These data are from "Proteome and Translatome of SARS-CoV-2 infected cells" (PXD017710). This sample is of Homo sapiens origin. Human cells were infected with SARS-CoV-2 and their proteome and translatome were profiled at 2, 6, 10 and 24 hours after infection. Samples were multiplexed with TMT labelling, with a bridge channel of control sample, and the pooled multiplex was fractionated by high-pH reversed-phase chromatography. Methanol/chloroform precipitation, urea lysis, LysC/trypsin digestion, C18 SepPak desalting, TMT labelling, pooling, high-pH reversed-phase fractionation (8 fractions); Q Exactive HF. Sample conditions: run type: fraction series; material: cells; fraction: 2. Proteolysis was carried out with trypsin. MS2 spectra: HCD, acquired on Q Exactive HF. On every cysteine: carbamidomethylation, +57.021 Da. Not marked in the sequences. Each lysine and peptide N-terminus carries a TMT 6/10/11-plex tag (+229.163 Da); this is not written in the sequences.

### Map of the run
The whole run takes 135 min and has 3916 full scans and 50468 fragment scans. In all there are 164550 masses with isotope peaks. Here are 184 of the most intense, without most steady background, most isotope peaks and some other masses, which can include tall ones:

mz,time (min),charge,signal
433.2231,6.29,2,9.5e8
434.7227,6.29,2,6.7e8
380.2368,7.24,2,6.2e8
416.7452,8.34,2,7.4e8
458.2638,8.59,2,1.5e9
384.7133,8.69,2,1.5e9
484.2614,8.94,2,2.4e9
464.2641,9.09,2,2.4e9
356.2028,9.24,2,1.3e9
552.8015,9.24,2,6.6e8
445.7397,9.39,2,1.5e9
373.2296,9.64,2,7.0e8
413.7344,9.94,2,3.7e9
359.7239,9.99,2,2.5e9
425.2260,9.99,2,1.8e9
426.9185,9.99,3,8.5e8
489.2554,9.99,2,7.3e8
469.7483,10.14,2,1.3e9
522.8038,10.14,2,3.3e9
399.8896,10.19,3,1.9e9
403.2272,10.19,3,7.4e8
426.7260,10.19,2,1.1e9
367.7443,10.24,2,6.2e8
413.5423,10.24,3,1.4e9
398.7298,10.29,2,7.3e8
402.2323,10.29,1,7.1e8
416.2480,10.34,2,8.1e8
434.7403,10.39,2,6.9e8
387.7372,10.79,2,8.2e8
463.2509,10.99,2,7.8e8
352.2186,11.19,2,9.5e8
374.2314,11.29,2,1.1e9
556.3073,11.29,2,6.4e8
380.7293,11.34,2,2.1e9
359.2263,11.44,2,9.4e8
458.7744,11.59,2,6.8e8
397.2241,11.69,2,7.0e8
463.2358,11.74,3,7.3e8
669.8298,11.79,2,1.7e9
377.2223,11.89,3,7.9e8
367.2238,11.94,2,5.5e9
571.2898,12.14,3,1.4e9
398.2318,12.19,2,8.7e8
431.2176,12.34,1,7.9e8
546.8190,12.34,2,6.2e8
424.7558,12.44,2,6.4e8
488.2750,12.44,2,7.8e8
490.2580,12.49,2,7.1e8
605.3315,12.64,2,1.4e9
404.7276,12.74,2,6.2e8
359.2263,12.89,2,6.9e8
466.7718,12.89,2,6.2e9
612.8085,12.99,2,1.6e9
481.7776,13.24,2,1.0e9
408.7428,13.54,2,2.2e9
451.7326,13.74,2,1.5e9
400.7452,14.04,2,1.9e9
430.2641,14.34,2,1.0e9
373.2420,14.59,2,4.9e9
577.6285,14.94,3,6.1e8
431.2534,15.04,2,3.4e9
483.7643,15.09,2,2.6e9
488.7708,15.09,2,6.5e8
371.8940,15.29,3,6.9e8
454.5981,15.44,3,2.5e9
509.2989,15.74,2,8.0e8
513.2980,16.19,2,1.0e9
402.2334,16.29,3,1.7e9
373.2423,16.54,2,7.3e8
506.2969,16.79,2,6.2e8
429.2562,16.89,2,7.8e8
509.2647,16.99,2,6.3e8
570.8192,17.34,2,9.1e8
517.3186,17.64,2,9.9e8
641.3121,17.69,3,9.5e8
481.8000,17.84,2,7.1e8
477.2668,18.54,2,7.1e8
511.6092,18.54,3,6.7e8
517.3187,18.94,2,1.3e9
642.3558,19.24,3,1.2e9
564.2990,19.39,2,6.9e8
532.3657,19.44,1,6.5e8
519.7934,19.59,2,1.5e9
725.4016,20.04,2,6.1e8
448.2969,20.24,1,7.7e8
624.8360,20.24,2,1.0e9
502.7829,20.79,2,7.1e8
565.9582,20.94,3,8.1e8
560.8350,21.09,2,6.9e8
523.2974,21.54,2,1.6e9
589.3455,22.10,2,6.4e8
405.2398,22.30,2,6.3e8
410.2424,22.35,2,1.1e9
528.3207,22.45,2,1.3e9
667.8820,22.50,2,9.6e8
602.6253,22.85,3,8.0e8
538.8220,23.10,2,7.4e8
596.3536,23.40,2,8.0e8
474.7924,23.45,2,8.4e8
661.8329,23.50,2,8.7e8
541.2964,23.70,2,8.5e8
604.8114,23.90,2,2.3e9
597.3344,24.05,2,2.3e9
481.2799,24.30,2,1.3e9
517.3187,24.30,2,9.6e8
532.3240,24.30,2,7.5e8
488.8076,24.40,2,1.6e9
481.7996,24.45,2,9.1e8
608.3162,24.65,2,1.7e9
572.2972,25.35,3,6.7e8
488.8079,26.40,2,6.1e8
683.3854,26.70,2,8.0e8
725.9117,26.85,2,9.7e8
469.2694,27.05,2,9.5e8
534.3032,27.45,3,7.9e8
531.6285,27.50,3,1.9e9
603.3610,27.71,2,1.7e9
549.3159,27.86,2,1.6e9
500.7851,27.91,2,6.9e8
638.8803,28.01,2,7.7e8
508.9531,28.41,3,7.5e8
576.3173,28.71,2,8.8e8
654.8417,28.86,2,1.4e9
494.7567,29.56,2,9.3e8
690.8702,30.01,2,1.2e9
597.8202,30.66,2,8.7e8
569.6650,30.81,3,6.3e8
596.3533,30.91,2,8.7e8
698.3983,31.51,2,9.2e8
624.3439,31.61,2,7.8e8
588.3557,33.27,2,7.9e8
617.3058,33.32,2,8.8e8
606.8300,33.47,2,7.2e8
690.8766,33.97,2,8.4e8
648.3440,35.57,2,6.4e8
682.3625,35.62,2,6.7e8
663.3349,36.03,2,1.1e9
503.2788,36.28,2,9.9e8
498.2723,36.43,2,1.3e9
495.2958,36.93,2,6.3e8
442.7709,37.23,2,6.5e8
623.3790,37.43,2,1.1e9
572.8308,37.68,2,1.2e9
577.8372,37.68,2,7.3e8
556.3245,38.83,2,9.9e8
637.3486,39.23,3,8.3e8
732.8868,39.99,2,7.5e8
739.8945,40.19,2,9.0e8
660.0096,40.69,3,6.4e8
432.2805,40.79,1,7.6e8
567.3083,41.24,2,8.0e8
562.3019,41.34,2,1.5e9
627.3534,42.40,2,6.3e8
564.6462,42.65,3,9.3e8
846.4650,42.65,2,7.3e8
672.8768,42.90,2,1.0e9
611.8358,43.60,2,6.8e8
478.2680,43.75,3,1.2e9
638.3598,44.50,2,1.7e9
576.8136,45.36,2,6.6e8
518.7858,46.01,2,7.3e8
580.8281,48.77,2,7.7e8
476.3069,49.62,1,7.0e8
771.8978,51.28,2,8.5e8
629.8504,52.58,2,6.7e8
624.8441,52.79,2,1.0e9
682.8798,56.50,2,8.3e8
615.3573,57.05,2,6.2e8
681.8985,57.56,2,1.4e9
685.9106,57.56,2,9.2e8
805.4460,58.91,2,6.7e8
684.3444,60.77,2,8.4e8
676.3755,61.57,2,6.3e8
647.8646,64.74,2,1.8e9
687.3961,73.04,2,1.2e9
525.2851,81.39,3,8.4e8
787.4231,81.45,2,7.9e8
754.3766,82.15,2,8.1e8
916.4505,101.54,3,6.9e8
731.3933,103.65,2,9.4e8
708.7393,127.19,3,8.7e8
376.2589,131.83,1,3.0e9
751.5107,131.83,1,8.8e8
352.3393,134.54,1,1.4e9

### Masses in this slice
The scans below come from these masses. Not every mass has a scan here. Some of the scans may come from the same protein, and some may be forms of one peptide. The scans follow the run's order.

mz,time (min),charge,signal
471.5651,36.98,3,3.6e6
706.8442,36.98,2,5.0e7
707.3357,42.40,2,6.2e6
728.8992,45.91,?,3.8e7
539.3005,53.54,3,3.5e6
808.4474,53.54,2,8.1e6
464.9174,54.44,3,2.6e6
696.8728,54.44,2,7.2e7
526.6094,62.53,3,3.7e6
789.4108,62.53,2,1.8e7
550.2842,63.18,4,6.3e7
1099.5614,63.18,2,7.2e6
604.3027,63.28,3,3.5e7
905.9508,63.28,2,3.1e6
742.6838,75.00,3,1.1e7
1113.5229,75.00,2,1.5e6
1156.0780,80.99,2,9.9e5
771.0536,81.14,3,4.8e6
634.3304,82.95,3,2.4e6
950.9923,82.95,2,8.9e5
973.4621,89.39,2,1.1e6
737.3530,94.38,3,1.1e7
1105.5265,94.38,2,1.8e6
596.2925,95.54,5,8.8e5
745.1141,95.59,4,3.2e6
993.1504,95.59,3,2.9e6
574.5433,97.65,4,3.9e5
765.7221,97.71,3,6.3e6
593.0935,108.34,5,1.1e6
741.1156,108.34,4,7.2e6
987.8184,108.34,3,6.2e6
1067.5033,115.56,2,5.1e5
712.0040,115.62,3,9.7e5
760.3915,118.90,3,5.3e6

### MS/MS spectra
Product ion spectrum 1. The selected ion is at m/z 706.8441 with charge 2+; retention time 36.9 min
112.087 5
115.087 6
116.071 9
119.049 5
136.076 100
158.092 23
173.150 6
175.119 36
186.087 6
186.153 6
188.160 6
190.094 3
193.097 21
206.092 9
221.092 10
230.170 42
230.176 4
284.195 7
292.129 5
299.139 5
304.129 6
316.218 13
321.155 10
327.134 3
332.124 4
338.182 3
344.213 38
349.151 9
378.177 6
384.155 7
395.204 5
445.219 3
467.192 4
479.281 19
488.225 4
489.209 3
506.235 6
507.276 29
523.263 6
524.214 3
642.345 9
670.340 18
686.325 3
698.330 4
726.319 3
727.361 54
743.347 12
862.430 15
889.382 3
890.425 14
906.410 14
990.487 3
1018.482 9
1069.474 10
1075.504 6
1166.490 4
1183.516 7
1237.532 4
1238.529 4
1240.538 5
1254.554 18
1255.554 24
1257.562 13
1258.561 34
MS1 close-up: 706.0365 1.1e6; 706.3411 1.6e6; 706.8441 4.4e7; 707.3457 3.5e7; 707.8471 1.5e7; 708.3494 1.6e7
Peaks accounted for: {"175.12": "y1", "338.18": "y2", "395.20": "y3", "523.26": "y4", "686.33": "y5", "743.35": "y6", "906.41": "y7", "1069.47": "y8", "344.21": "b1", "507.28": "b2", "670.34": "b3", "727.36": "b4", "890.43": "b5", "1018.48": "b6", "1075.50": "b7", "158.09": "y1-NH3", "321.16": "y2-NH3", "378.18": "y3-NH3", "506.24": "y4-NH3", "726.32": "y6-NH3", "889.38": "y7-NH3", "316.22": "a1", "479.28": "a2", "642.35": "a3", "862.43": "a5", "990.49": "a6", "698.33": "precursor-NH3++", "186.09": "internal QG", "193.10": "internal YG-CO", "221.09": "internal YG", "292.13": "internal YQ", "299.14": "internal YY-CO", "327.13": "internal YY", "349.15": "internal GYQ", "384.16": "internal YYG", "112.09": "imm. R-NH3", "136.08": "imm. Y", "230.17": "whole tag"}
Suggested sequence: NYYGYQGYR
Conf.: 0.99
Protein: Heterogeneous nuclear ribonucleoprotein U-like protein 2 (HNRNPUL2, Q1KMD3)

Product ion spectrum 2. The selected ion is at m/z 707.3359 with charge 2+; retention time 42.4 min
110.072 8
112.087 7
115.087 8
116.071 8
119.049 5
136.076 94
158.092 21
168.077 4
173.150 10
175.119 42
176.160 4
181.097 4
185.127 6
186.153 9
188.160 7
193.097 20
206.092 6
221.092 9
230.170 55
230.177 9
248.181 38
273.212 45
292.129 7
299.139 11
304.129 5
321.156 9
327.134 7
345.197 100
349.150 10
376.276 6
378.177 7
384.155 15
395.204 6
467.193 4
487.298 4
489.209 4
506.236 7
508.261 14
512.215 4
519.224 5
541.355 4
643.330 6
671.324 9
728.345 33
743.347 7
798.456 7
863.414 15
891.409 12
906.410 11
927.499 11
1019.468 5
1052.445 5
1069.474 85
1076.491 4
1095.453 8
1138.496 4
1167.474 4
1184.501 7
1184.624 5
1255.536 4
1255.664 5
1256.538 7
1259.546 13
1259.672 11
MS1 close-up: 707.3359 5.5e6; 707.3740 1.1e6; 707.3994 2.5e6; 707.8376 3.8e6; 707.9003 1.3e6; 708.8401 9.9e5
Relative to scan 1, this peptide measures about 0.98 Da heavier. The peaks in common include that scan's y1, y3, y6, y7 and y8. Shifted by that mass: that scan's b1 to 345.20, b2 to 508.26, b3 to 671.32, b4 to 728.35, b5 to 891.41.
Peaks accounted for: {"175.12": "y1", "395.20": "y3", "743.35": "y6", "906.41": "y7", "1069.47": "y8", "345.20": "b1", "508.26": "b2", "671.32": "b3", "728.35": "b4", "891.41": "b5", "1019.47": "b6", "1076.49": "b7", "158.09": "y1-NH3", "321.16": "y2-NH3", "378.18": "y3-NH3", "506.24": "y4-NH3", "1052.45": "y8-NH3", "643.33": "a3", "863.41": "a5", "193.10": "internal YG-CO", "221.09": "internal YG", "292.13": "internal YQ", "299.14": "internal YY-CO", "327.13": "internal YY", "349.15": "internal GYQ", "384.16": "internal YYG", "512.22": "internal YGYQ", "112.09": "imm. R-NH3", "136.08": "imm. Y", "230.17": "whole tag"}
Suggested sequence: N[+0.9840]YYGYQGYR
Conf.: 0.99
Protein: Heterogeneous nuclear ribonucleoprotein U-like protein 2 (HNRNPUL2, Q1KMD3)

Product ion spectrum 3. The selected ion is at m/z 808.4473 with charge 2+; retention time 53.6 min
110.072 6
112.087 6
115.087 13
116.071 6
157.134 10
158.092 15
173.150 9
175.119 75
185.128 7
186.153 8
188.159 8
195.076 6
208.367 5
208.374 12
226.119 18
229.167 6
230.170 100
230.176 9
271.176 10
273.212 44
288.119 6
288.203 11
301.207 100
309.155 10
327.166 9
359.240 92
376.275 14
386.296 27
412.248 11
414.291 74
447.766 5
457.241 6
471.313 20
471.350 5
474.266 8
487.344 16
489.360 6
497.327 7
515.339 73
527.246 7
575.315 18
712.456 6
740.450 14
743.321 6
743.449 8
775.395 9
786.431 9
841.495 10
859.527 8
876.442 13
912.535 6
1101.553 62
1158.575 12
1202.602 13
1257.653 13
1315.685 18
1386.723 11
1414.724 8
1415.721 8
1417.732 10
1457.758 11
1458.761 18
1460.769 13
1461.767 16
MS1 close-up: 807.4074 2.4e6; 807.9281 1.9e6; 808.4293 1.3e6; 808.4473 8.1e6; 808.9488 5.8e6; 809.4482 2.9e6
Peaks accounted for: {"175.12": "y1", "288.20": "y2", "359.24": "y3", "474.27": "y4", "575.32": "y5", "775.40": "y7", "876.44": "y8", "1101.55": "y10", "1202.60": "y11", "1315.69": "y12", "301.21": "b1", "414.29": "b2", "515.34": "b3", "740.45": "b5", "841.50": "b6", "912.54": "b7", "1257.65": "b10", "158.09": "y1-NH3", "271.18": "y2-NH3", "457.24": "y4-NH3", "497.33": "b3-H2O", "273.21": "a1", "386.30": "a2", "487.34": "a3", "712.46": "a5", "157.13": "internal AI-CO", "185.13": "internal AI", "226.12": "internal PQ", "288.12": "internal TDA", "309.16": "internal TPQ-H2O", "327.17": "internal TPQ", "527.25": "internal PQTAE", "112.09": "imm. R-NH3", "230.17": "whole tag"}
Suggested sequence: ALTPQTAETDAIR
Conf.: 0.99
Protein: EARP and GARP complex-interacting protein 1 (EIPR1, Q53HC9)

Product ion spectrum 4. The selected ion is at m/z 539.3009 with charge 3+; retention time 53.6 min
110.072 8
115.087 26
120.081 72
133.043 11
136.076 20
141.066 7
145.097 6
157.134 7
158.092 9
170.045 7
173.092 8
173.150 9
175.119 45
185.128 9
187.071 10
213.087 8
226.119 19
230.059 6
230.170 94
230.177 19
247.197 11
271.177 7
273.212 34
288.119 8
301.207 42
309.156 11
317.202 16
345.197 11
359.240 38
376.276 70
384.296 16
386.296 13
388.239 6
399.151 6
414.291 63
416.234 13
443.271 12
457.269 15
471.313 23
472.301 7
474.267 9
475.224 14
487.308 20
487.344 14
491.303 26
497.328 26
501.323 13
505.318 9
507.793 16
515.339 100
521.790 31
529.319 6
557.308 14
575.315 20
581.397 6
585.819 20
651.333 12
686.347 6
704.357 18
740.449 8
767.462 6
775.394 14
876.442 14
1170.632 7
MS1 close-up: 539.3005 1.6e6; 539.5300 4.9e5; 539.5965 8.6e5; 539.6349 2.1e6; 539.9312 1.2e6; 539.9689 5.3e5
The same neutral mass as scan 3, in a different charge state and at about the same time. The peaks in common include that scan's b3, b5, y1, y3, y4, y5, y7 and y8.
Peaks accounted for: {"175.12": "y1", "359.24": "y3", "474.27": "y4", "575.32": "y5", "704.36": "y6", "775.39": "y7", "876.44": "y8", "301.21": "b1", "414.29": "b2", "515.34": "b3", "740.45": "b5", "158.09": "y1-NH3", "271.18": "y2-NH3", "557.31": "y5-H2O", "686.35": "y6-H2O", "497.33": "b3-H2O", "273.21": "a1", "386.30": "a2", "487.34": "a3", "288.12": "internal TDA", "230.17": "whole tag"}
Suggested sequence: ALTPQTAETDAIR
Conf.: 0.99
Protein: EARP and GARP complex-interacting protein 1 (EIPR1, Q53HC9)

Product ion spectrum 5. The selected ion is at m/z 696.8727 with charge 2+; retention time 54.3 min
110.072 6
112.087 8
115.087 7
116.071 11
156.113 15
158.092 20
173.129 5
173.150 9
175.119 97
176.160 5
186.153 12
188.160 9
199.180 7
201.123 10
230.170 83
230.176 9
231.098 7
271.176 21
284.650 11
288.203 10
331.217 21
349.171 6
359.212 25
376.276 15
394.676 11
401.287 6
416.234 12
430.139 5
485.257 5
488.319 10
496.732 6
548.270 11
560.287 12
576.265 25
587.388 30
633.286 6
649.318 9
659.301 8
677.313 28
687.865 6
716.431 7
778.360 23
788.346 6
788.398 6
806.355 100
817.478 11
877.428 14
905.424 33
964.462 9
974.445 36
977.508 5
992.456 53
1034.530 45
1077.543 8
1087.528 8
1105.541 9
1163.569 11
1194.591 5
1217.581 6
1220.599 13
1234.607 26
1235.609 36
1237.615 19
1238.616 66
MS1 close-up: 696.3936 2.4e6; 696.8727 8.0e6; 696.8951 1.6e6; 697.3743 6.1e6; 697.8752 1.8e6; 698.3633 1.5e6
Peaks accounted for: {"175.12": "y1", "288.20": "y2", "401.29": "y3", "488.32": "y4", "587.39": "y5", "716.43": "y6", "817.48": "y7", "977.51": "y8", "1034.53": "y9", "359.21": "b1", "416.23": "b2", "576.27": "b3", "677.31": "b4", "806.36": "b5", "905.42": "b6", "992.46": "b7", "1105.54": "b8", "158.09": "y1-NH3", "271.18": "y2-NH3", "659.30": "b4-H2O", "788.35": "b5-H2O", "974.45": "b7-H2O", "1087.53": "b8-H2O", "331.22": "a1", "548.27": "a3", "649.32": "a4", "778.36": "a5", "877.43": "a6", "964.46": "a7", "1077.54": "a8", "687.87": "precursor-H2O++", "173.13": "internal SL-CO", "201.12": "internal SL", "231.10": "internal TE", "112.09": "imm. R-NH3", "230.17": "whole tag"}
Suggested sequence: EGCTEVSLLR
Conf.: 0.99
Protein: Heterogeneous nuclear ribonucleoprotein U-like protein 2 (HNRNPUL2, Q1KMD3)

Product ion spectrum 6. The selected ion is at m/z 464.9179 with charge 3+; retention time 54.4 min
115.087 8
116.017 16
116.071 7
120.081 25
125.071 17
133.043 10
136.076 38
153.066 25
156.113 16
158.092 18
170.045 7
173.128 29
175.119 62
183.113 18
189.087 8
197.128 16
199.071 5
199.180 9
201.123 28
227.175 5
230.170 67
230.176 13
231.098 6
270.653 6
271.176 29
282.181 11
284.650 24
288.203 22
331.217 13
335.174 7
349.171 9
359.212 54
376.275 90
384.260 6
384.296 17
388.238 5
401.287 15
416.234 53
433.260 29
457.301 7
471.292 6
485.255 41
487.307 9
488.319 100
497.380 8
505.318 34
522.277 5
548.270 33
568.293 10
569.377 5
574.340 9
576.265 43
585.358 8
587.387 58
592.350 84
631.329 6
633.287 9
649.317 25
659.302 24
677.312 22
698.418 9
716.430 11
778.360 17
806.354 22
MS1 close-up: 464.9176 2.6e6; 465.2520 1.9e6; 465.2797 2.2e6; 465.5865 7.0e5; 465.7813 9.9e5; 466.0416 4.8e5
Same neutral mass as scan 5, in a different charge state and at about the same time. The peaks in common include that scan's b4, b5, y1, y2, y3, y4, y5 and y6.
Peaks accounted for: {"175.12": "y1", "288.20": "y2", "401.29": "y3", "488.32": "y4", "587.39": "y5", "716.43": "y6", "359.21": "b1", "416.23": "b2", "576.27": "b3", "677.31": "b4", "806.35": "b5", "158.09": "y1-NH3", "271.18": "y2-NH3", "384.26": "y3-NH3", "471.29": "y4-NH3", "569.38": "y5-H2O", "698.42": "y6-H2O", "659.30": "b4-H2O", "331.22": "a1", "388.24": "a2", "548.27": "a3", "649.32": "a4", "778.36": "a5", "173.13": "internal SL-CO", "183.11": "internal SL-H2O", "199.18": "internal LL-CO", "201.12": "internal SL", "227.18": "internal LL", "231.10": "internal TE", "133.04": "imm. C(cam)", "230.17": "whole tag"}
Suggested sequence: EGCTEVSLLR
Conf.: 0.99
Protein: Heterogeneous nuclear ribonucleoprotein U-like protein 2 (HNRNPUL2, Q1KMD3)

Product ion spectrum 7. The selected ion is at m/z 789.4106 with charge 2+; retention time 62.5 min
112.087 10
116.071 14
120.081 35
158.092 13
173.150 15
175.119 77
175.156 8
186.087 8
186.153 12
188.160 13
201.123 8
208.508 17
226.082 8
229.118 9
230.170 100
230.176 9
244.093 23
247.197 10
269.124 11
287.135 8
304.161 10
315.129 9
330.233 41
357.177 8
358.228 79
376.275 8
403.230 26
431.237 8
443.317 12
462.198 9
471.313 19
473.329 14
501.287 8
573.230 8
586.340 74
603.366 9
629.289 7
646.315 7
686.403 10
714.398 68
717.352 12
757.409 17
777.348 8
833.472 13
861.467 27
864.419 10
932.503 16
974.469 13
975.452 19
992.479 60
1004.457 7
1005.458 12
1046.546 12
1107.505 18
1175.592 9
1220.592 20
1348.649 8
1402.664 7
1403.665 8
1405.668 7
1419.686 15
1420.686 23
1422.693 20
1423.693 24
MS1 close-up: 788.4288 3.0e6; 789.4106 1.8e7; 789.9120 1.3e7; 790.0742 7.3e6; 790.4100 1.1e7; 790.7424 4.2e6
Peaks accounted for: {"175.12": "y1", "304.16": "y2", "403.23": "y3", "646.32": "y5", "717.35": "y6", "864.42": "y7", "992.48": "y8", "1107.51": "y9", "1220.59": "y10", "358.23": "b1", "471.31": "b2", "586.34": "b3", "714.40": "b4", "861.47": "b5", "932.50": "b6", "1046.55": "b7", "1175.59": "b8", "158.09": "y1-NH3", "287.14": "y2-NH3", "629.29": "y5-NH3", "974.47": "y8-H2O", "975.45": "y8-NH3", "330.23": "a1", "443.32": "a2", "686.40": "a4", "833.47": "a5", "186.09": "internal AN", "201.12": "internal ID-CO", "229.12": "internal ID", "244.09": "internal DQ", "315.13": "internal ANE", "357.18": "internal IDQ", "462.20": "internal DQFA", "112.09": "imm. R-NH3", "120.08": "imm. F", "230.17": "whole tag"}
Suggested sequence: QIDQFANEVER
Conf.: 0.99
Protein: Dehydrogenase/reductase SDR family member 6 (BDH2, Q9BUT1)

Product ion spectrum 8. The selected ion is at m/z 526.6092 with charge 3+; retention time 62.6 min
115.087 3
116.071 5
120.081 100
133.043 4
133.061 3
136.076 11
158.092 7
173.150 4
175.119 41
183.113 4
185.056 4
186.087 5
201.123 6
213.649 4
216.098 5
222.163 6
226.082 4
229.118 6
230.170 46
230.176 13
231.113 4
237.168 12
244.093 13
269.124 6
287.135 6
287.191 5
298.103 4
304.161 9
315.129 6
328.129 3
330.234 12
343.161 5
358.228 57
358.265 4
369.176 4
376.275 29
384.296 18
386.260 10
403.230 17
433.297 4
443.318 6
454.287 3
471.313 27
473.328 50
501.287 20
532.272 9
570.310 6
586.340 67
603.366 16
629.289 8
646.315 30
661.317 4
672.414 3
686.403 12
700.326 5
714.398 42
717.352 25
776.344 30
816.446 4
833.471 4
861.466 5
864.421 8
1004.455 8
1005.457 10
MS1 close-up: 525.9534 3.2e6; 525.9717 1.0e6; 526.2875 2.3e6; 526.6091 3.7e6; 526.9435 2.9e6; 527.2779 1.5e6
Same neutral mass as scan 7, in a different charge state and at about the same time. Recurring here: scan 7's b4, b5, y1, y2, y3, y5, y6 and y7.
Peaks accounted for: {"175.12": "y1", "304.16": "y2", "403.23": "y3", "532.27": "y4", "646.32": "y5", "717.35": "y6", "864.42": "y7", "358.23": "b1", "471.31": "b2", "586.34": "b3", "714.40": "b4", "861.47": "b5", "158.09": "y1-NH3", "287.14": "y2-NH3", "629.29": "y5-NH3", "700.33": "y6-NH3", "454.29": "b2-NH3", "330.23": "a1", "443.32": "a2", "686.40": "a4", "833.47": "a5", "186.09": "internal AN", "201.12": "internal ID-CO", "216.10": "internal DQ-CO", "229.12": "internal ID", "244.09": "internal DQ", "315.13": "internal ANE", "343.16": "internal NEV", "120.08": "imm. F", "230.17": "whole tag"}
Suggested sequence: QIDQFANEVER
Conf.: 0.99
Protein: Dehydrogenase/reductase SDR family member 6 (BDH2, Q9BUT1)
Likely co-fragmented peptide: GVDCDIDVPK, 3+, precursor 525.95. Ions: y1 376.28, b2 386.26, y2 473.33, b3 501.29, b4 661.32, b5 776.34, b7 1004.46

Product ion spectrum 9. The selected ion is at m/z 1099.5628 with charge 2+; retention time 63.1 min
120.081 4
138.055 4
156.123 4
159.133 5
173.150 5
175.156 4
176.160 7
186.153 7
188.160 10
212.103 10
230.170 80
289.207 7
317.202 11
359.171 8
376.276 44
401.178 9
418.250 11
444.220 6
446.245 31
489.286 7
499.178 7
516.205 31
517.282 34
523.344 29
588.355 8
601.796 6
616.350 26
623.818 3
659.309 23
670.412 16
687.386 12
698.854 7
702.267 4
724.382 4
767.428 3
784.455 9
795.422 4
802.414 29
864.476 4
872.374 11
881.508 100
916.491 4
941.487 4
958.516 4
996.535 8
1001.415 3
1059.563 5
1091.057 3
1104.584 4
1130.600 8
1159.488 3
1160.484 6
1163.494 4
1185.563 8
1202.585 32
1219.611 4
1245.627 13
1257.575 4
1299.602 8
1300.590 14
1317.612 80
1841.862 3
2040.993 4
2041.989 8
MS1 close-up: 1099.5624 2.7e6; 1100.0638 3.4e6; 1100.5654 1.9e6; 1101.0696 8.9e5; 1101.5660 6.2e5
Peaks accounted for: {"376.28": "y1", "523.34": "y2", "670.41": "y3", "784.46": "y4", "881.51": "y5", "996.54": "y6", "698.85": "y9++", "317.20": "b1", "446.25": "b2", "517.28": "b3", "616.35": "b4", "687.39": "b5", "802.41": "b6", "958.52": "b7", "1202.59": "b9", "601.80": "b9++", "1317.61": "b10", "659.31": "b10++", "767.43": "y4-NH3", "864.48": "y5-NH3", "941.49": "b7-NH3", "1185.56": "b9-NH3", "1299.60": "b10-H2O", "1300.59": "b10-NH3", "289.21": "a1", "418.25": "a2", "489.29": "a3", "588.36": "a4", "212.10": "internal PN", "359.17": "internal PNF", "401.18": "internal DRE", "516.21": "internal DRED", "120.08": "imm. F", "230.17": "whole tag"}
Suggested sequence: SEAVADREDDPNFFK
Conf.: 0.99
Protein: Glutamate dehydrogenase 1, mitochondrial (GLUD1, P00367)

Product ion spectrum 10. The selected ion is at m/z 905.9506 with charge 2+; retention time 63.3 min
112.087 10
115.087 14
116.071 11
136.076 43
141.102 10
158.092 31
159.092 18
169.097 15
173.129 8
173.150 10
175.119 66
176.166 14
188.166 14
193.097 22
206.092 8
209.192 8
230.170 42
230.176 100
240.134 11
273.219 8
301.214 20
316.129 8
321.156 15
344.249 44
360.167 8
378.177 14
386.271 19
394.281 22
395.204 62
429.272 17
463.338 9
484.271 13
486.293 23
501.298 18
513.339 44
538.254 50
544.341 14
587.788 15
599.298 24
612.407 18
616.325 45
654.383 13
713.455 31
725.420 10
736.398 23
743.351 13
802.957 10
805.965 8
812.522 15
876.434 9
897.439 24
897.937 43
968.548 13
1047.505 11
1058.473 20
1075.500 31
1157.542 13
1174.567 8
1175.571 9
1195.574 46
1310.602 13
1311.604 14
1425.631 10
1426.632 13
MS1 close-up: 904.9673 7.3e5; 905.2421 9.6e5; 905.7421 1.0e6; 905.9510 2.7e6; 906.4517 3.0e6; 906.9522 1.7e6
Peaks accounted for: {"175.12": "y1", "395.20": "y3", "736.40": "y6", "1195.57": "y10", "1310.60": "y11", "1425.63": "y12", "386.27": "b1", "501.30": "b2", "616.33": "b3", "1075.50": "b7", "538.25": "b7++", "1174.57": "b8", "587.79": "b8++", "158.09": "y1-NH3", "321.16": "y2-NH3", "378.18": "y3-NH3", "484.27": "b2-NH3", "599.30": "b3-NH3", "743.35": "b5-NH3", "1058.47": "b7-NH3", "1157.54": "b8-NH3", "1047.51": "a7", "897.44": "precursor-NH3++", "316.13": "internal WE", "112.09": "imm. R-NH3", "136.08": "imm. Y", "159.09": "imm. W", "230.17": "whole tag", "897.94": "precursor-NH3++ 13C", "1175.57": "b8 13C", "1311.60": "y11 13C", "1426.63": "y12 13C"}
Suggested sequence: RDDGSWEVIEGYR
Conf.: 0.99
Protein: Glutamate dehydrogenase 1, mitochondrial (GLUD1, P00367) (or a close relative)

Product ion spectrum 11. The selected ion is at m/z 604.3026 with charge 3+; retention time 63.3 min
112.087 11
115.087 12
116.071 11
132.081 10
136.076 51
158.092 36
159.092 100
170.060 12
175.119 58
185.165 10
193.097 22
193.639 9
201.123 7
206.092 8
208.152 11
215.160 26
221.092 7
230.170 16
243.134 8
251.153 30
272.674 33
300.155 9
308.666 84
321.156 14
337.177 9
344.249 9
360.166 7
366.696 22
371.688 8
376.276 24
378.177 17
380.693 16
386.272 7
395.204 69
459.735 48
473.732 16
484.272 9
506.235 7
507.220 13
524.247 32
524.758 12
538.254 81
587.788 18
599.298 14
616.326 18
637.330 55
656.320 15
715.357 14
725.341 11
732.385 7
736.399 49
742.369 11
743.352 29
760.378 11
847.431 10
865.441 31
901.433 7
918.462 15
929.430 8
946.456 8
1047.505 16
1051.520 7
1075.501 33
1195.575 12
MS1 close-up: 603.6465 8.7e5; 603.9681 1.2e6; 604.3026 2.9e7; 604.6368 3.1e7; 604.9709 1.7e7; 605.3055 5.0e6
Same neutral mass as scan 10, at another charge and at about the same time. Shared peaks include scan 10's b3, b7, b7++, b8++, y1, y3, y6 and y10.
Peaks accounted for: {"175.12": "y1", "395.20": "y3", "524.25": "y4", "637.33": "y5", "736.40": "y6", "865.44": "y7", "1051.52": "y8", "1195.58": "y10", "386.27": "b1", "193.64": "b1++", "251.15": "b2++", "616.33": "b3", "308.67": "b3++", "337.18": "b4++", "760.38": "b5", "380.69": "b5++", "946.46": "b6", "473.73": "b6++", "1075.50": "b7", "538.25": "b7++", "587.79": "b8++", "158.09": "y1-NH3", "321.16": "y2-NH3", "378.18": "y3-NH3", "506.24": "y4-H2O", "507.22": "y4-NH3", "847.43": "y7-H2O", "484.27": "b2-NH3", "599.30": "b3-NH3", "300.16": "b3-NH3++", "656.32": "b4-NH3", "742.37": "b5-H2O", "743.35": "b5-NH3", "371.69": "b5-H2O++", "929.43": "b6-NH3", "732.39": "a5", "918.46": "a6", "1047.51": "a7", "193.10": "internal GY-CO", "221.09": "internal GY", "243.13": "internal IE", "112.09": "imm. R-NH3", "136.08": "imm. Y", "159.09": "imm. W", "230.17": "whole tag"}
Suggested sequence: RDDGSWEVIEGYR
Conf.: 0.99
Protein: Glutamate dehydrogenase 1, mitochondrial (GLUD1, P00367) (or a close relative)

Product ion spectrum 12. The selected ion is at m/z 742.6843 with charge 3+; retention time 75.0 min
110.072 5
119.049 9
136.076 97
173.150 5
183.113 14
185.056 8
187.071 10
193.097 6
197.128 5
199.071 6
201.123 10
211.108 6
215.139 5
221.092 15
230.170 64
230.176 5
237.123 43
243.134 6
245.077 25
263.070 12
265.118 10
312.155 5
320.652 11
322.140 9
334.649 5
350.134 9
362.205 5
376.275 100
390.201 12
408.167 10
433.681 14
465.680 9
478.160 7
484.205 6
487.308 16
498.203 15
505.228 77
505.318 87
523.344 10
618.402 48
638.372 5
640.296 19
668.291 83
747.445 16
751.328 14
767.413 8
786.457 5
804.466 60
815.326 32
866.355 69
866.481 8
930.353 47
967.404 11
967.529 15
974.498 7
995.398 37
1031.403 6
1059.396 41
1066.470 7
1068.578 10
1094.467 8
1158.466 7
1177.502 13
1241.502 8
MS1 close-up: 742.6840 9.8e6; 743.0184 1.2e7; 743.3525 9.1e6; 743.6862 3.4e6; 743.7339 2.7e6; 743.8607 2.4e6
Peaks accounted for: {"376.28": "y1", "505.32": "y2", "618.40": "y3", "747.45": "y4", "804.47": "y5", "967.53": "y6", "1068.58": "y7", "390.20": "b1", "505.23": "b2", "668.29": "b3", "815.33": "b4", "930.35": "b5", "1059.40": "b6", "1158.47": "b7", "487.31": "y2-H2O", "786.46": "y5-H2O", "751.33": "b4-CH4SO", "866.36": "b5-CH4SO", "995.40": "b6-CH4SO", "1094.47": "b7-CH4SO", "1241.50": "b8-H2O", "362.21": "a1", "640.30": "a3", "1031.40": "a6", "183.11": "internal VT-H2O", "187.07": "internal GE", "193.10": "internal YG-CO", "201.12": "internal VT", "215.14": "internal EL-CO", "221.09": "internal YG", "237.12": "internal TY-CO", "243.13": "internal EL", "245.08": "internal DE", "263.07": "internal M[+15.9949]D", "265.12": "internal TY", "322.14": "internal TYG", "350.13": "internal YGE", "136.08": "imm. Y", "230.17": "whole tag"}
Suggested sequence: CDYM[+15.9949]DEVTYGELEK
Conf.: 0.99
Protein: Heterogeneous nuclear ribonucleoprotein U-like protein 2 (HNRNPUL2, Q1KMD3)

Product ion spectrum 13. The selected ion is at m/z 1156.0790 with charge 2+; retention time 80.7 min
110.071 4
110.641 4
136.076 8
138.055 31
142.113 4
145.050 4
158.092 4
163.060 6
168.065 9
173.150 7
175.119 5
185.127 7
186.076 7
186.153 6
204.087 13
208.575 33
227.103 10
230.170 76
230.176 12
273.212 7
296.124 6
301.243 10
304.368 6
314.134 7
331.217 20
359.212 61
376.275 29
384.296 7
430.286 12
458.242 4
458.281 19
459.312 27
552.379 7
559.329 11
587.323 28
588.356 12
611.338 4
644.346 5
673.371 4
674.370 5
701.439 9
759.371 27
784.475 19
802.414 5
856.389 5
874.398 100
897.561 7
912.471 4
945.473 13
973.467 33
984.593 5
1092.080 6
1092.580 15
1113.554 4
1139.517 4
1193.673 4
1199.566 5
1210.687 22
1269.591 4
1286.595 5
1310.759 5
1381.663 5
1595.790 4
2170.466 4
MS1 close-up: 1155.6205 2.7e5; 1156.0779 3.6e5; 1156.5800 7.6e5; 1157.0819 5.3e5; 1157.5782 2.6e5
Peaks accounted for: {"376.28": "y1", "912.47": "y5", "359.21": "b1", "458.28": "b2", "587.32": "b3", "644.35": "b4", "759.37": "b5", "874.40": "b6", "973.47": "b7", "1199.57": "b9", "1286.60": "b10", "459.31": "y2-CH4SO", "588.36": "y3-CH4SO", "701.44": "y4-CH4SO", "856.39": "b6-H2O", "1381.66": "b11-H2O", "1595.79": "b13-CH4SO", "331.22": "a1", "430.29": "a2", "559.33": "a3", "945.47": "a7", "227.10": "internal PE", "296.12": "internal PES-H2O", "314.13": "internal PES", "230.17": "whole tag"}
Suggested sequence: EVEGDDVPESIM[+15.9949]LEM[+15.9949]K
Conf.: 0.99
Protein: Heterogeneous nuclear ribonucleoprotein U-like protein 2 (HNRNPUL2, Q1KMD3)

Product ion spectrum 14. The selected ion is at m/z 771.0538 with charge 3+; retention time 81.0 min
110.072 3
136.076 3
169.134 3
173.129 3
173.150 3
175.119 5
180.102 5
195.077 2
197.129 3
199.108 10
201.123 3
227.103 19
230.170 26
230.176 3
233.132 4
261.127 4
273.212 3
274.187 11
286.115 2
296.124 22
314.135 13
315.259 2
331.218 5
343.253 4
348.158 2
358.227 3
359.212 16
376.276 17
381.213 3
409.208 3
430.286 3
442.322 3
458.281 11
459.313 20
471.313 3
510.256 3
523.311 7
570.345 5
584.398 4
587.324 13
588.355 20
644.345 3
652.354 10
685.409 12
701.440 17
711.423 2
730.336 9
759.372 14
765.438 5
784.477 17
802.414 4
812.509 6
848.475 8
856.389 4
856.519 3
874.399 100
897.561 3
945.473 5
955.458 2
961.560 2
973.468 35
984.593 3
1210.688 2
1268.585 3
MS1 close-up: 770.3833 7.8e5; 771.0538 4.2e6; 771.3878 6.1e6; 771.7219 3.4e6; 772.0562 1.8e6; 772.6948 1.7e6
Same neutral mass as scan 13, in a different charge state and at about the same time. The peaks in common include scan 13's b1, b2, b3, b4, b5, b6, b7 and y1.
Peaks accounted for: {"376.28": "y1", "523.31": "y2", "652.35": "y3", "765.44": "y4", "359.21": "b1", "458.28": "b2", "587.32": "b3", "644.35": "b4", "759.37": "b5", "874.40": "b6", "973.47": "b7", "459.31": "y2-CH4SO", "588.36": "y3-CH4SO", "701.44": "y4-CH4SO", "848.48": "y5-CH4SO", "961.56": "y6-CH4SO", "856.39": "b6-H2O", "955.46": "b7-H2O", "1268.59": "b10-H2O", "331.22": "a1", "430.29": "a2", "945.47": "a7", "169.13": "internal VP-CO", "173.13": "internal SI-CO", "197.13": "internal VP", "199.11": "internal PE-CO", "201.12": "internal SI", "227.10": "internal PE", "233.13": "internal IM[+15.9949]-CO", "261.13": "internal IM[+15.9949]", "296.12": "internal PES-H2O", "314.14": "internal PES", "348.16": "internal SIM[+15.9949]", "230.17": "whole tag"}
Suggested sequence: EVEGDDVPESIM[+15.9949]LEM[+15.9949]K
Conf.: 0.99
Protein: Heterogeneous nuclear ribonucleoprotein U-like protein 2 (HNRNPUL2, Q1KMD3)

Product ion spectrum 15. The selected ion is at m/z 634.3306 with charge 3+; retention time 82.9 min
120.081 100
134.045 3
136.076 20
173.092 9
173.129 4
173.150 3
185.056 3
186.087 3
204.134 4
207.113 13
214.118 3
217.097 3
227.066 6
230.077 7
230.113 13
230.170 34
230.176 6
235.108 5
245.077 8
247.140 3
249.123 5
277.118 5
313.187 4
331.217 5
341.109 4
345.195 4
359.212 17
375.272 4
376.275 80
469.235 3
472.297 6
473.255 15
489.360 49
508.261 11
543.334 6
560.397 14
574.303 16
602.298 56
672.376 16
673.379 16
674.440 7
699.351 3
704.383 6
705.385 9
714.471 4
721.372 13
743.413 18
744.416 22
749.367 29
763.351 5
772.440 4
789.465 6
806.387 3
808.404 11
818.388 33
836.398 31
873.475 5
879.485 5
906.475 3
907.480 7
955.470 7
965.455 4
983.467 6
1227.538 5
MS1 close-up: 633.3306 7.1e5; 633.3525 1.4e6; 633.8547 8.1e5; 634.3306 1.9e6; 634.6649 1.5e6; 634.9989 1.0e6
Peaks accounted for: {"376.28": "y1", "489.36": "y2", "560.40": "y3", "674.44": "y4", "789.47": "y5", "359.21": "b1", "473.26": "b2", "602.30": "b3", "749.37": "b4", "836.40": "b5", "983.47": "b6", "1227.54": "b8", "772.44": "y5-NH3", "818.39": "b5-H2O", "965.46": "b6-H2O", "331.22": "a1", "574.30": "a3", "721.37": "a4", "808.40": "a5", "955.47": "a6", "186.09": "internal NA", "207.11": "internal FS-CO", "217.10": "internal FS-H2O", "227.07": "internal ED-H2O", "230.08": "internal DN", "235.11": "internal FS", "245.08": "internal ED", "249.12": "internal EF-CO", "277.12": "internal EF", "120.08": "imm. F", "230.17": "whole tag"}
Suggested sequence: ENEFSFEDNAIK
Conf.: 0.99
Protein: Chromodomain-helicase-DNA-binding protein 3 (CHD3, Q12873)

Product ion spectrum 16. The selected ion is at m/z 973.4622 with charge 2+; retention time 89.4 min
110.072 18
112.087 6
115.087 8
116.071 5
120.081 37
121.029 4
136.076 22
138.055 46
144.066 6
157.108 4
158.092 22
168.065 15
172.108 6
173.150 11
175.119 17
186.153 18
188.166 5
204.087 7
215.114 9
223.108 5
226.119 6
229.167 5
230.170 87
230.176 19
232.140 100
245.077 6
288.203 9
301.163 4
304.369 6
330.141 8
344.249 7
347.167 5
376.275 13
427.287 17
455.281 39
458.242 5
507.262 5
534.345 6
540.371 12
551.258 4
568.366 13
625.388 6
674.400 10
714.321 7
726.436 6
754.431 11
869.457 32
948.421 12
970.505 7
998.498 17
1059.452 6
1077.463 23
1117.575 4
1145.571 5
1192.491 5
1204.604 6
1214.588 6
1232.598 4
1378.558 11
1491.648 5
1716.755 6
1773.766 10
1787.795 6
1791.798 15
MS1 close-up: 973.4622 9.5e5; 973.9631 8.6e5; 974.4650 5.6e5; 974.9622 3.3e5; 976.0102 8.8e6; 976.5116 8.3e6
Peaks accounted for: {"175.12": "y1", "232.14": "y2", "347.17": "y3", "551.26": "y5", "714.32": "y6", "948.42": "y8", "1077.46": "y9", "1192.49": "y10", "1378.56": "y12", "1491.65": "y13", "455.28": "b2", "568.37": "b3", "625.39": "b4", "754.43": "b5", "869.46": "b6", "998.50": "b7", "1145.57": "b8", "1232.60": "b9", "157.11": "y1-H2O", "158.09": "y1-NH3", "215.11": "y2-NH3", "330.14": "y3-NH3", "1059.45": "y9-H2O", "1214.59": "b9-H2O", "427.29": "a2", "540.37": "a3", "726.44": "a5", "970.51": "a7", "1117.58": "a8", "1204.60": "a9", "245.08": "internal ED", "112.09": "imm. R-NH3", "120.08": "imm. F", "136.08": "imm. Y", "230.17": "whole tag"}
Suggested sequence: PQLGEDEFSYGFDGR
Conf.: 0.99
Protein: Heterogeneous nuclear ribonucleoprotein U-like protein 2 (HNRNPUL2, Q1KMD3)

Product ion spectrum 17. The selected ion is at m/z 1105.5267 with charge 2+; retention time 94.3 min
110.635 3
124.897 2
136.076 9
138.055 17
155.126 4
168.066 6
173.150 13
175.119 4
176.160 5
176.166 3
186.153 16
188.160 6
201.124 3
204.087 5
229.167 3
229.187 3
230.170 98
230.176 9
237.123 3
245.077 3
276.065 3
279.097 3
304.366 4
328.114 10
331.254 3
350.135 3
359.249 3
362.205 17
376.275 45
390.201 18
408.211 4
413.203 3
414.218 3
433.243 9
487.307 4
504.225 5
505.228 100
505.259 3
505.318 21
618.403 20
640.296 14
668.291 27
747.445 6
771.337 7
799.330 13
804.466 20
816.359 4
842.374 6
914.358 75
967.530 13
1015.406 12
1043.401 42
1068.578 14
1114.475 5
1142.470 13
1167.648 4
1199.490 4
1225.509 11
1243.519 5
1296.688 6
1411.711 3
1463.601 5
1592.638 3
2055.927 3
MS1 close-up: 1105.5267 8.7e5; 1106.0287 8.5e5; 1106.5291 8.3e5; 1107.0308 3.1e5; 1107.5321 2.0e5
Against scan 12, this peptide measures about 15.99 Da lighter. Recurring here: scan 12's b3, y1, y2, y3, y4, y5, y6 and y7. Shifted by that mass: scan 12's b4 to 799.33, b5 to 914.36, b6 to 1043.40, b7 to 1142.47.
Peaks accounted for: {"376.28": "y1", "505.32": "y2", "618.40": "y3", "747.45": "y4", "804.47": "y5", "967.53": "y6", "1068.58": "y7", "1167.65": "y8", "1296.69": "y9", "1411.71": "y10", "390.20": "b1", "505.23": "b2", "668.29": "b3", "799.33": "b4", "914.36": "b5", "1043.40": "b6", "1142.47": "b7", "1243.52": "b8", "1463.60": "b10", "1592.64": "b11", "359.25": "y1-NH3", "487.31": "y2-H2O", "1225.51": "b8-H2O", "362.21": "a1", "640.30": "a3", "771.34": "a4", "1015.41": "a6", "1114.48": "a7", "201.12": "internal VT", "245.08": "internal DE", "279.10": "internal DY", "350.14": "internal YGE", "136.08": "imm. Y", "230.17": "whole tag"}
Suggested sequence: CDYMDEVTYGELEK
Conf.: 0.99
Protein: Heterogeneous nuclear ribonucleoprotein U-like protein 2 (HNRNPUL2, Q1KMD3)

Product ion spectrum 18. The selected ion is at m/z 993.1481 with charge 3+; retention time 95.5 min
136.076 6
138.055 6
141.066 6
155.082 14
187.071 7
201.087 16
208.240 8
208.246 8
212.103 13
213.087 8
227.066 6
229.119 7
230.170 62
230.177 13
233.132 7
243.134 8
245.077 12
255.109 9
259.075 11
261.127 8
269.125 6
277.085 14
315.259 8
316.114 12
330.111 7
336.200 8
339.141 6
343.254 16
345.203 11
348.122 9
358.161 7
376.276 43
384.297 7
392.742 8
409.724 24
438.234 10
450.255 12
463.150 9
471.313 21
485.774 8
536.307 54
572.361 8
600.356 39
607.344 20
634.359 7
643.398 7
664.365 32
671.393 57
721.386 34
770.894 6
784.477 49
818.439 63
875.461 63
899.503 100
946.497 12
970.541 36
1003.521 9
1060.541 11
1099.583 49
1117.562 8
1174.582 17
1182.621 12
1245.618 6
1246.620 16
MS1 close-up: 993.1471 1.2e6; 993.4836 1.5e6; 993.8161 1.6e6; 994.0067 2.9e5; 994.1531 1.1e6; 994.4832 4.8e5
Peaks accounted for: {"376.28": "y1", "536.31": "y2", "607.34": "y3", "664.37": "y4", "721.39": "y5", "818.44": "y6", "409.72": "y6++", "875.46": "y7", "438.23": "y7++", "946.50": "y8", "1003.52": "y9", "1060.54": "y10", "1117.56": "y11", "1174.58": "y12", "1245.62": "y13", "343.25": "b1", "471.31": "b2", "600.36": "b3", "671.39": "b4", "784.48": "b5", "899.50": "b6", "970.54": "b7", "1099.58": "b8", "1246.62": "b9", "1182.62": "b9-CH4SO", "315.26": "a1", "572.36": "a3", "643.40": "a4", "155.08": "internal GP", "187.07": "internal DA", "201.09": "internal EA", "212.10": "internal GPG", "227.07": "internal ED-H2O", "229.12": "internal LD", "233.13": "internal M[+15.9949]L-CO", "243.13": "internal LE", "245.08": "internal ED", "259.08": "internal EM[+15.9949]-H2O", "261.13": "internal M[+15.9949]L", "269.13": "internal GPGG", "277.09": "internal EM[+15.9949]", "316.11": "internal DAE", "330.11": "internal AEM[+15.9949]-H2O", "348.12": "internal AEM[+15.9949]", "358.16": "internal LED", "463.15": "internal DAEM[+15.9949]", "230.17": "whole tag"}
Suggested sequence: LQEALDAEM[+15.9949]LEDEAGGGGAGPGGACK
Conf.: 0.99
Protein: Heterogeneous nuclear ribonucleoprotein U-like protein 2 (HNRNPUL2, Q1KMD3)

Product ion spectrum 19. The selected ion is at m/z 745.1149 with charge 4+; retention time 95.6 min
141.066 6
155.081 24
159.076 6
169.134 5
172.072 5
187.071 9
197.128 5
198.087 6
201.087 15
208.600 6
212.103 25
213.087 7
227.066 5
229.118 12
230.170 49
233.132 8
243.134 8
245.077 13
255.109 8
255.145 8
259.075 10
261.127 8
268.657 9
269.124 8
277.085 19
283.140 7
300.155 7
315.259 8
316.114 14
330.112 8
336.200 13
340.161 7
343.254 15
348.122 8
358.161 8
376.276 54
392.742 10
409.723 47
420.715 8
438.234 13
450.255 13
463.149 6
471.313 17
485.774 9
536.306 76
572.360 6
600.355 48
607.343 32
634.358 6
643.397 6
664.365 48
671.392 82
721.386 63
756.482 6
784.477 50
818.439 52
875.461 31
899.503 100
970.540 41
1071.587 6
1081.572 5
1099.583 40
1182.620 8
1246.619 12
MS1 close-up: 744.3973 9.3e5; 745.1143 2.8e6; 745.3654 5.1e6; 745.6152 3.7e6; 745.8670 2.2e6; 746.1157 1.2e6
The same neutral mass as scan 18, in a different charge state and at about the same time. The peaks in common include scan 18's y2, y3, y4, y5, y6, y6++, y7 and y7++.
Peaks accounted for: {"376.28": "y1", "536.31": "y2", "268.66": "y2++", "607.34": "y3", "664.37": "y4", "721.39": "y5", "818.44": "y6", "409.72": "y6++", "875.46": "y7", "438.23": "y7++", "343.25": "b1", "471.31": "b2", "600.36": "b3", "671.39": "b4", "784.48": "b5", "899.50": "b6", "970.54": "b7", "1099.58": "b8", "1246.62": "b9", "1081.57": "b8-H2O", "1182.62": "b9-CH4SO", "315.26": "a1", "572.36": "a3", "643.40": "a4", "756.48": "a5", "1071.59": "a8", "155.08": "internal GP", "159.08": "internal DA-CO", "172.07": "internal GGG", "187.07": "internal DA", "201.09": "internal EA", "212.10": "internal GPG", "227.07": "internal ED-H2O", "229.12": "internal LD", "233.13": "internal M[+15.9949]L-CO", "243.13": "internal LE", "245.08": "internal ED", "259.08": "internal EM[+15.9949]-H2O", "261.13": "internal M[+15.9949]L", "269.12": "internal GPGG", "277.09": "internal EM[+15.9949]", "283.14": "internal GAGP", "300.16": "internal ALD", "316.11": "internal DAE", "330.11": "internal AEM[+15.9949]-H2O", "348.12": "internal AEM[+15.9949]", "358.16": "internal LED", "463.15": "internal DAEM[+15.9949]", "230.17": "whole tag"}
Suggested sequence: LQEALDAEM[+15.9949]LEDEAGGGGAGPGGACK
Conf.: 0.99
Protein: Heterogeneous nuclear ribonucleoprotein U-like protein 2 (HNRNPUL2, Q1KMD3)

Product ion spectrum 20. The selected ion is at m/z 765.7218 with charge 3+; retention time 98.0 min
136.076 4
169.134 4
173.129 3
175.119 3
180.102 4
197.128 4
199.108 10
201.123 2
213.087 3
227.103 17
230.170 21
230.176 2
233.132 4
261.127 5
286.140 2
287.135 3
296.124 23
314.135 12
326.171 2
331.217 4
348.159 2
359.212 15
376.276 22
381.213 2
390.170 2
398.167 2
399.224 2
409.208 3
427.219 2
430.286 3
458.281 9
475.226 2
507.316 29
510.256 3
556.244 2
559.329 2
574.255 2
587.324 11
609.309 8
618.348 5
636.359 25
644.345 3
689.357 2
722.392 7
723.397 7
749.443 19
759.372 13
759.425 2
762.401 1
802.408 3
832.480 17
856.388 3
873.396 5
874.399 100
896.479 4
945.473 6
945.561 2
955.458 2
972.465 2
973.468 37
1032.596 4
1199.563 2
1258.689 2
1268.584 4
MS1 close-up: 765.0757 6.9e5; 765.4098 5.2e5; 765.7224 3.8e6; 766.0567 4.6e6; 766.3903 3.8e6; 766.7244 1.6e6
Compared with scan 14, this peptide measures about 16.00 Da lighter. The peaks in common include scan 14's b1, b2, b3, b4, b5, b6, b7 and y1. Moved by the same mass: that scan's y2 to 507.32, y3 to 636.36, y4 to 749.44.
Peaks accounted for: {"376.28": "y1", "507.32": "y2", "636.36": "y3", "749.44": "y4", "896.48": "y5", "359.21": "b1", "458.28": "b2", "587.32": "b3", "644.35": "b4", "759.37": "b5", "874.40": "b6", "973.47": "b7", "1199.56": "b9", "618.35": "y3-H2O", "832.48": "y5-CH4SO", "945.56": "y6-CH4SO", "1032.60": "y7-CH4SO", "1258.69": "y9-CH4SO", "856.39": "b6-H2O", "955.46": "b7-H2O", "1268.58": "b10-H2O", "331.22": "a1", "430.29": "a2", "559.33": "a3", "945.47": "a7", "169.13": "internal VP-CO", "173.13": "internal SI-CO", "197.13": "internal VP", "199.11": "internal PE-CO", "201.12": "internal SI", "227.10": "internal PE", "233.13": "internal IM[+15.9949]-CO", "261.13": "internal IM[+15.9949]", "286.14": "internal VEG", "296.12": "internal PES-H2O", "314.14": "internal PES", "326.17": "internal VPE", "348.16": "internal SIM[+15.9949]", "390.17": "internal M[+15.9949]LE", "427.22": "internal PESI", "574.26": "internal PESIM[+15.9949]", "230.17": "whole tag"}
Suggested sequence: EVEGDDVPESIM[+15.9949]LEMK
Conf.: 0.99
Protein: Heterogeneous nuclear ribonucleoprotein U-like protein 2 (HNRNPUL2, Q1KMD3)

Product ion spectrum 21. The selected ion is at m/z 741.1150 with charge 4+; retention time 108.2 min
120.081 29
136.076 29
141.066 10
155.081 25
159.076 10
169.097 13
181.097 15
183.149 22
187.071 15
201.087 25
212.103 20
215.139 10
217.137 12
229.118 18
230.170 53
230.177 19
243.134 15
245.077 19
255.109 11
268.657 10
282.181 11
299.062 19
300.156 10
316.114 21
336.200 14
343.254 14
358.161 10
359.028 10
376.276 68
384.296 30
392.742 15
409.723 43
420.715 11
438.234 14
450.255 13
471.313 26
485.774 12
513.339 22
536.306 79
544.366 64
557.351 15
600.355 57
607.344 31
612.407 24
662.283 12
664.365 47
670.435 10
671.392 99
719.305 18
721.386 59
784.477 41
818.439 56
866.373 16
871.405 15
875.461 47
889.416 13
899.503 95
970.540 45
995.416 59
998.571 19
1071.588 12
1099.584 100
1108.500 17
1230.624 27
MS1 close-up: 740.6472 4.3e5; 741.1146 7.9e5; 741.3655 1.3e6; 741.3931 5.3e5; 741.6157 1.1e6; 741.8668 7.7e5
Relative to scan 18, the neutral mass is about 15.99 Da lighter. Shared peaks include scan 18's y2, y3, y4, y5, y6, y6++, y7 and y7++. Shifted by that mass: scan 18's b9 to 1230.62.
Peaks accounted for: {"376.28": "y1", "536.31": "y2", "268.66": "y2++", "607.34": "y3", "664.37": "y4", "721.39": "y5", "818.44": "y6", "409.72": "y6++", "875.46": "y7", "438.23": "y7++", "343.25": "b1", "471.31": "b2", "600.36": "b3", "671.39": "b4", "784.48": "b5", "899.50": "b6", "970.54": "b7", "1099.58": "b8", "1230.62": "b9", "1071.59": "a8", "155.08": "internal GP", "159.08": "internal DA-CO", "187.07": "internal DA", "201.09": "internal EA", "212.10": "internal GPG", "215.14": "internal LE-CO", "229.12": "internal LD", "243.13": "internal LE", "245.08": "internal ED", "300.16": "internal ALD", "316.11": "internal DAE", "358.16": "internal LED", "230.17": "whole tag"}
Suggested sequence: LQEALDAEMLEDEAGGGGAGPGGACK
Conf.: 0.99
Protein: Heterogeneous nuclear ribonucleoprotein U-like protein 2 (HNRNPUL2, Q1KMD3)

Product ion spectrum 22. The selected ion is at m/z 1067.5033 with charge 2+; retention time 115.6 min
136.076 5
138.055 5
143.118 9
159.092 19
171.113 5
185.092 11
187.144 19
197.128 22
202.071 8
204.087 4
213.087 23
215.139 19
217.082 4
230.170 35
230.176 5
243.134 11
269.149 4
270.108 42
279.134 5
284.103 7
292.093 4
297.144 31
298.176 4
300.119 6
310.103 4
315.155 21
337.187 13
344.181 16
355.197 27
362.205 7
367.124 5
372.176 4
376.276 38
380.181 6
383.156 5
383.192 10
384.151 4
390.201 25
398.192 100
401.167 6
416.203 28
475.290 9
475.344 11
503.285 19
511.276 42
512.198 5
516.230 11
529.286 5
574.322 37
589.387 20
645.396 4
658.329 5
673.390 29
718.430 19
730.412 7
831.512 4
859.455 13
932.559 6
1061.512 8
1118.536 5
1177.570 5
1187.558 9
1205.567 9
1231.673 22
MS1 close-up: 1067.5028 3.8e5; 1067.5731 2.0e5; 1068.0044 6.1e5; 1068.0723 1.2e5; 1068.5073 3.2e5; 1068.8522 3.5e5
Peaks accounted for: {"516.23": "y5", "390.20": "b1", "503.29": "b2", "574.32": "b3", "673.39": "b4", "730.41": "b5", "859.46": "b6", "1061.51": "b8", "1118.54": "b9", "1205.57": "b10", "401.17": "y4-H2O", "1187.56": "b10-H2O", "362.21": "a1", "475.29": "a2", "645.40": "a4", "1177.57": "a10", "270.11": "internal PDG", "383.19": "internal PDGI", "384.15": "internal NPDG", "159.09": "imm. W", "230.17": "whole tag"}
Suggested sequence: CIAVGESDGSIWNPDGID
Conf.: 0.99
Protein: Glutamate dehydrogenase 1, mitochondrial (GLUD1, P00367) (or a close relative)

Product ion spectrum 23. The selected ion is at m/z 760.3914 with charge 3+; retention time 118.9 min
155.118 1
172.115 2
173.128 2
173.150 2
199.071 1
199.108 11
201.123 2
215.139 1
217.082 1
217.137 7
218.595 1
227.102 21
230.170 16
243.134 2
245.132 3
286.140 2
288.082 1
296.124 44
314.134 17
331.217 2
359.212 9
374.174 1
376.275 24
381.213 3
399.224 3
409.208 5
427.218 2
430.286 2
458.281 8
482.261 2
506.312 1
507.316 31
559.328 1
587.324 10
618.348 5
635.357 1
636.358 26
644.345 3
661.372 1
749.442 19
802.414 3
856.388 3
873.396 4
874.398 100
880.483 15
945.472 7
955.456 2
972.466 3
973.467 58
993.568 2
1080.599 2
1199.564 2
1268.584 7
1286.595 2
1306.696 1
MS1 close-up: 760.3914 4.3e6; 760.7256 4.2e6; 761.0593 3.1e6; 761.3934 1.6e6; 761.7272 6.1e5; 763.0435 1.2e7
Relative to scan 20, the neutral mass is about 15.99 Da lighter. The peaks in common include that scan's b4, b6, b7, b9, y1, y2, y3 and y4. Shifted by that mass: that scan's y5 to 880.48.
Peaks accounted for: {"376.28": "y1", "507.32": "y2", "636.36": "y3", "749.44": "y4", "880.48": "y5", "993.57": "y6", "1080.60": "y7", "1306.70": "y9", "359.21": "b1", "458.28": "b2", "587.32": "b3", "644.35": "b4", "874.40": "b6", "973.47": "b7", "1199.56": "b9", "1286.60": "b10", "618.35": "y3-H2O", "856.39": "b6-H2O", "955.46": "b7-H2O", "1268.58": "b10-H2O", "331.22": "a1", "430.29": "a2", "559.33": "a3", "945.47": "a7", "173.13": "internal SI-CO", "199.07": "internal ES-H2O", "199.11": "internal PE-CO", "201.12": "internal SI", "215.14": "internal LE-CO", "217.08": "internal ES", "217.14": "internal IM-CO", "227.10": "internal PE", "243.13": "internal LE", "245.13": "internal IM", "286.14": "internal VEG", "288.08": "internal GDD", "296.12": "internal PES-H2O", "314.13": "internal PES", "374.17": "internal MLE", "427.22": "internal PESI", "230.17": "whole tag"}
Suggested sequence: EVEGDDVPESIMLEMK
Conf.: 0.99
Protein: Heterogeneous nuclear ribonucleoprotein U-like protein 2 (HNRNPUL2, Q1KMD3)

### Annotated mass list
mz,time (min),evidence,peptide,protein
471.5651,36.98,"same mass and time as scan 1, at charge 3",NYYGYQGYR,HNRNPUL2
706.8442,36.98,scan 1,NYYGYQGYR,HNRNPUL2
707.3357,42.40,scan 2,N[+0.9840]YYGYQGYR,HNRNPUL2
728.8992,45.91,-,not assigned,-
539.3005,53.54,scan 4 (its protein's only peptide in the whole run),ALTPQTAETDAIR,EIPR1 (rests on one peptide)
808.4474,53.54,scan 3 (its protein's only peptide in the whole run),ALTPQTAETDAIR,EIPR1 (rests on one peptide)
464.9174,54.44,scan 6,EGCTEVSLLR,HNRNPUL2
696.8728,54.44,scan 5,EGCTEVSLLR,HNRNPUL2
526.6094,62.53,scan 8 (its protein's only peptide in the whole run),QIDQFANEVER,BDH2 (rests on one peptide)
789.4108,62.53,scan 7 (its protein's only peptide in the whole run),QIDQFANEVER,BDH2 (rests on one peptide)
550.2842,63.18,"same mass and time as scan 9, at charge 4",SEAVADREDDPNFFK,GLUD1
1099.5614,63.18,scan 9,SEAVADREDDPNFFK,GLUD1
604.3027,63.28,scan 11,RDDGSWEVIEGYR,GLUD1 (or a close relative)
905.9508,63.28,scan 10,RDDGSWEVIEGYR,GLUD1 (or a close relative)
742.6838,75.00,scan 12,CDYM[+15.9949]DEVTYGELEK,HNRNPUL2
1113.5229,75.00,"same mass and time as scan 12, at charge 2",CDYM[+15.9949]DEVTYGELEK,HNRNPUL2
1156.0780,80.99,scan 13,EVEGDDVPESIM[+15.9949]LEM[+15.9949]K,HNRNPUL2
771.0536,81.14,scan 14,EVEGDDVPESIM[+15.9949]LEM[+15.9949]K,HNRNPUL2
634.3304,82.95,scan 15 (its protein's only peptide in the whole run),ENEFSFEDNAIK,CHD3 (rests on one peptide)
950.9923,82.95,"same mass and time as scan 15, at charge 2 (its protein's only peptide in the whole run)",ENEFSFEDNAIK,CHD3 (rests on one peptide)
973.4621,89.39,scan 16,PQLGEDEFSYGFDGR,HNRNPUL2
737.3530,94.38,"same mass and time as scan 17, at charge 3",CDYMDEVTYGELEK,HNRNPUL2
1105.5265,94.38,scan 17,CDYMDEVTYGELEK,HNRNPUL2
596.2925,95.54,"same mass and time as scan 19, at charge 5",LQEALDAEM[+15.9949]LEDEAGGGGAGPGGACK,HNRNPUL2
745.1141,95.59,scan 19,LQEALDAEM[+15.9949]LEDEAGGGGAGPGGACK,HNRNPUL2
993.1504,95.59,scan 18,LQEALDAEM[+15.9949]LEDEAGGGGAGPGGACK,HNRNPUL2
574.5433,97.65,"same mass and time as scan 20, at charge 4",EVEGDDVPESIM[+15.9949]LEMK,HNRNPUL2
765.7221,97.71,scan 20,EVEGDDVPESIM[+15.9949]LEMK,HNRNPUL2
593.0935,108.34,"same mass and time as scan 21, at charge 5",LQEALDAEMLEDEAGGGGAGPGGACK,HNRNPUL2
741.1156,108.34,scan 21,LQEALDAEMLEDEAGGGGAGPGGACK,HNRNPUL2
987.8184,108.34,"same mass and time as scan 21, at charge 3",LQEALDAEMLEDEAGGGGAGPGGACK,HNRNPUL2
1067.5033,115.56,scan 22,CIAVGESDGSIWNPDGID,GLUD1 (or a close relative)
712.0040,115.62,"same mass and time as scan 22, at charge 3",CIAVGESDGSIWNPDGID,GLUD1 (or a close relative)
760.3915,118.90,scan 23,EVEGDDVPESIMLEMK,HNRNPUL2

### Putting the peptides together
- Scans 1, 2, 5, 6, 12, 13, 14, 16, 17, 18, 19, 20, 21 and 23: 6 peptides of Heterogeneous nuclear ribonucleoprotein U-like protein 2 (HNRNPUL2, Q1KMD3). These scans cover residues 33-58, 306-315, 325-339, 578-593, 602-615 and 739-747 of its 747 residues.
- Scans 9, 10, 11 and 22: 3 peptides of Glutamate dehydrogenase 1, mitochondrial (GLUD1, P00367). These scans cover residues 54-68, 124-136 and 327-344 of its 558 residues. 2 of the peptides could also come from a close relative.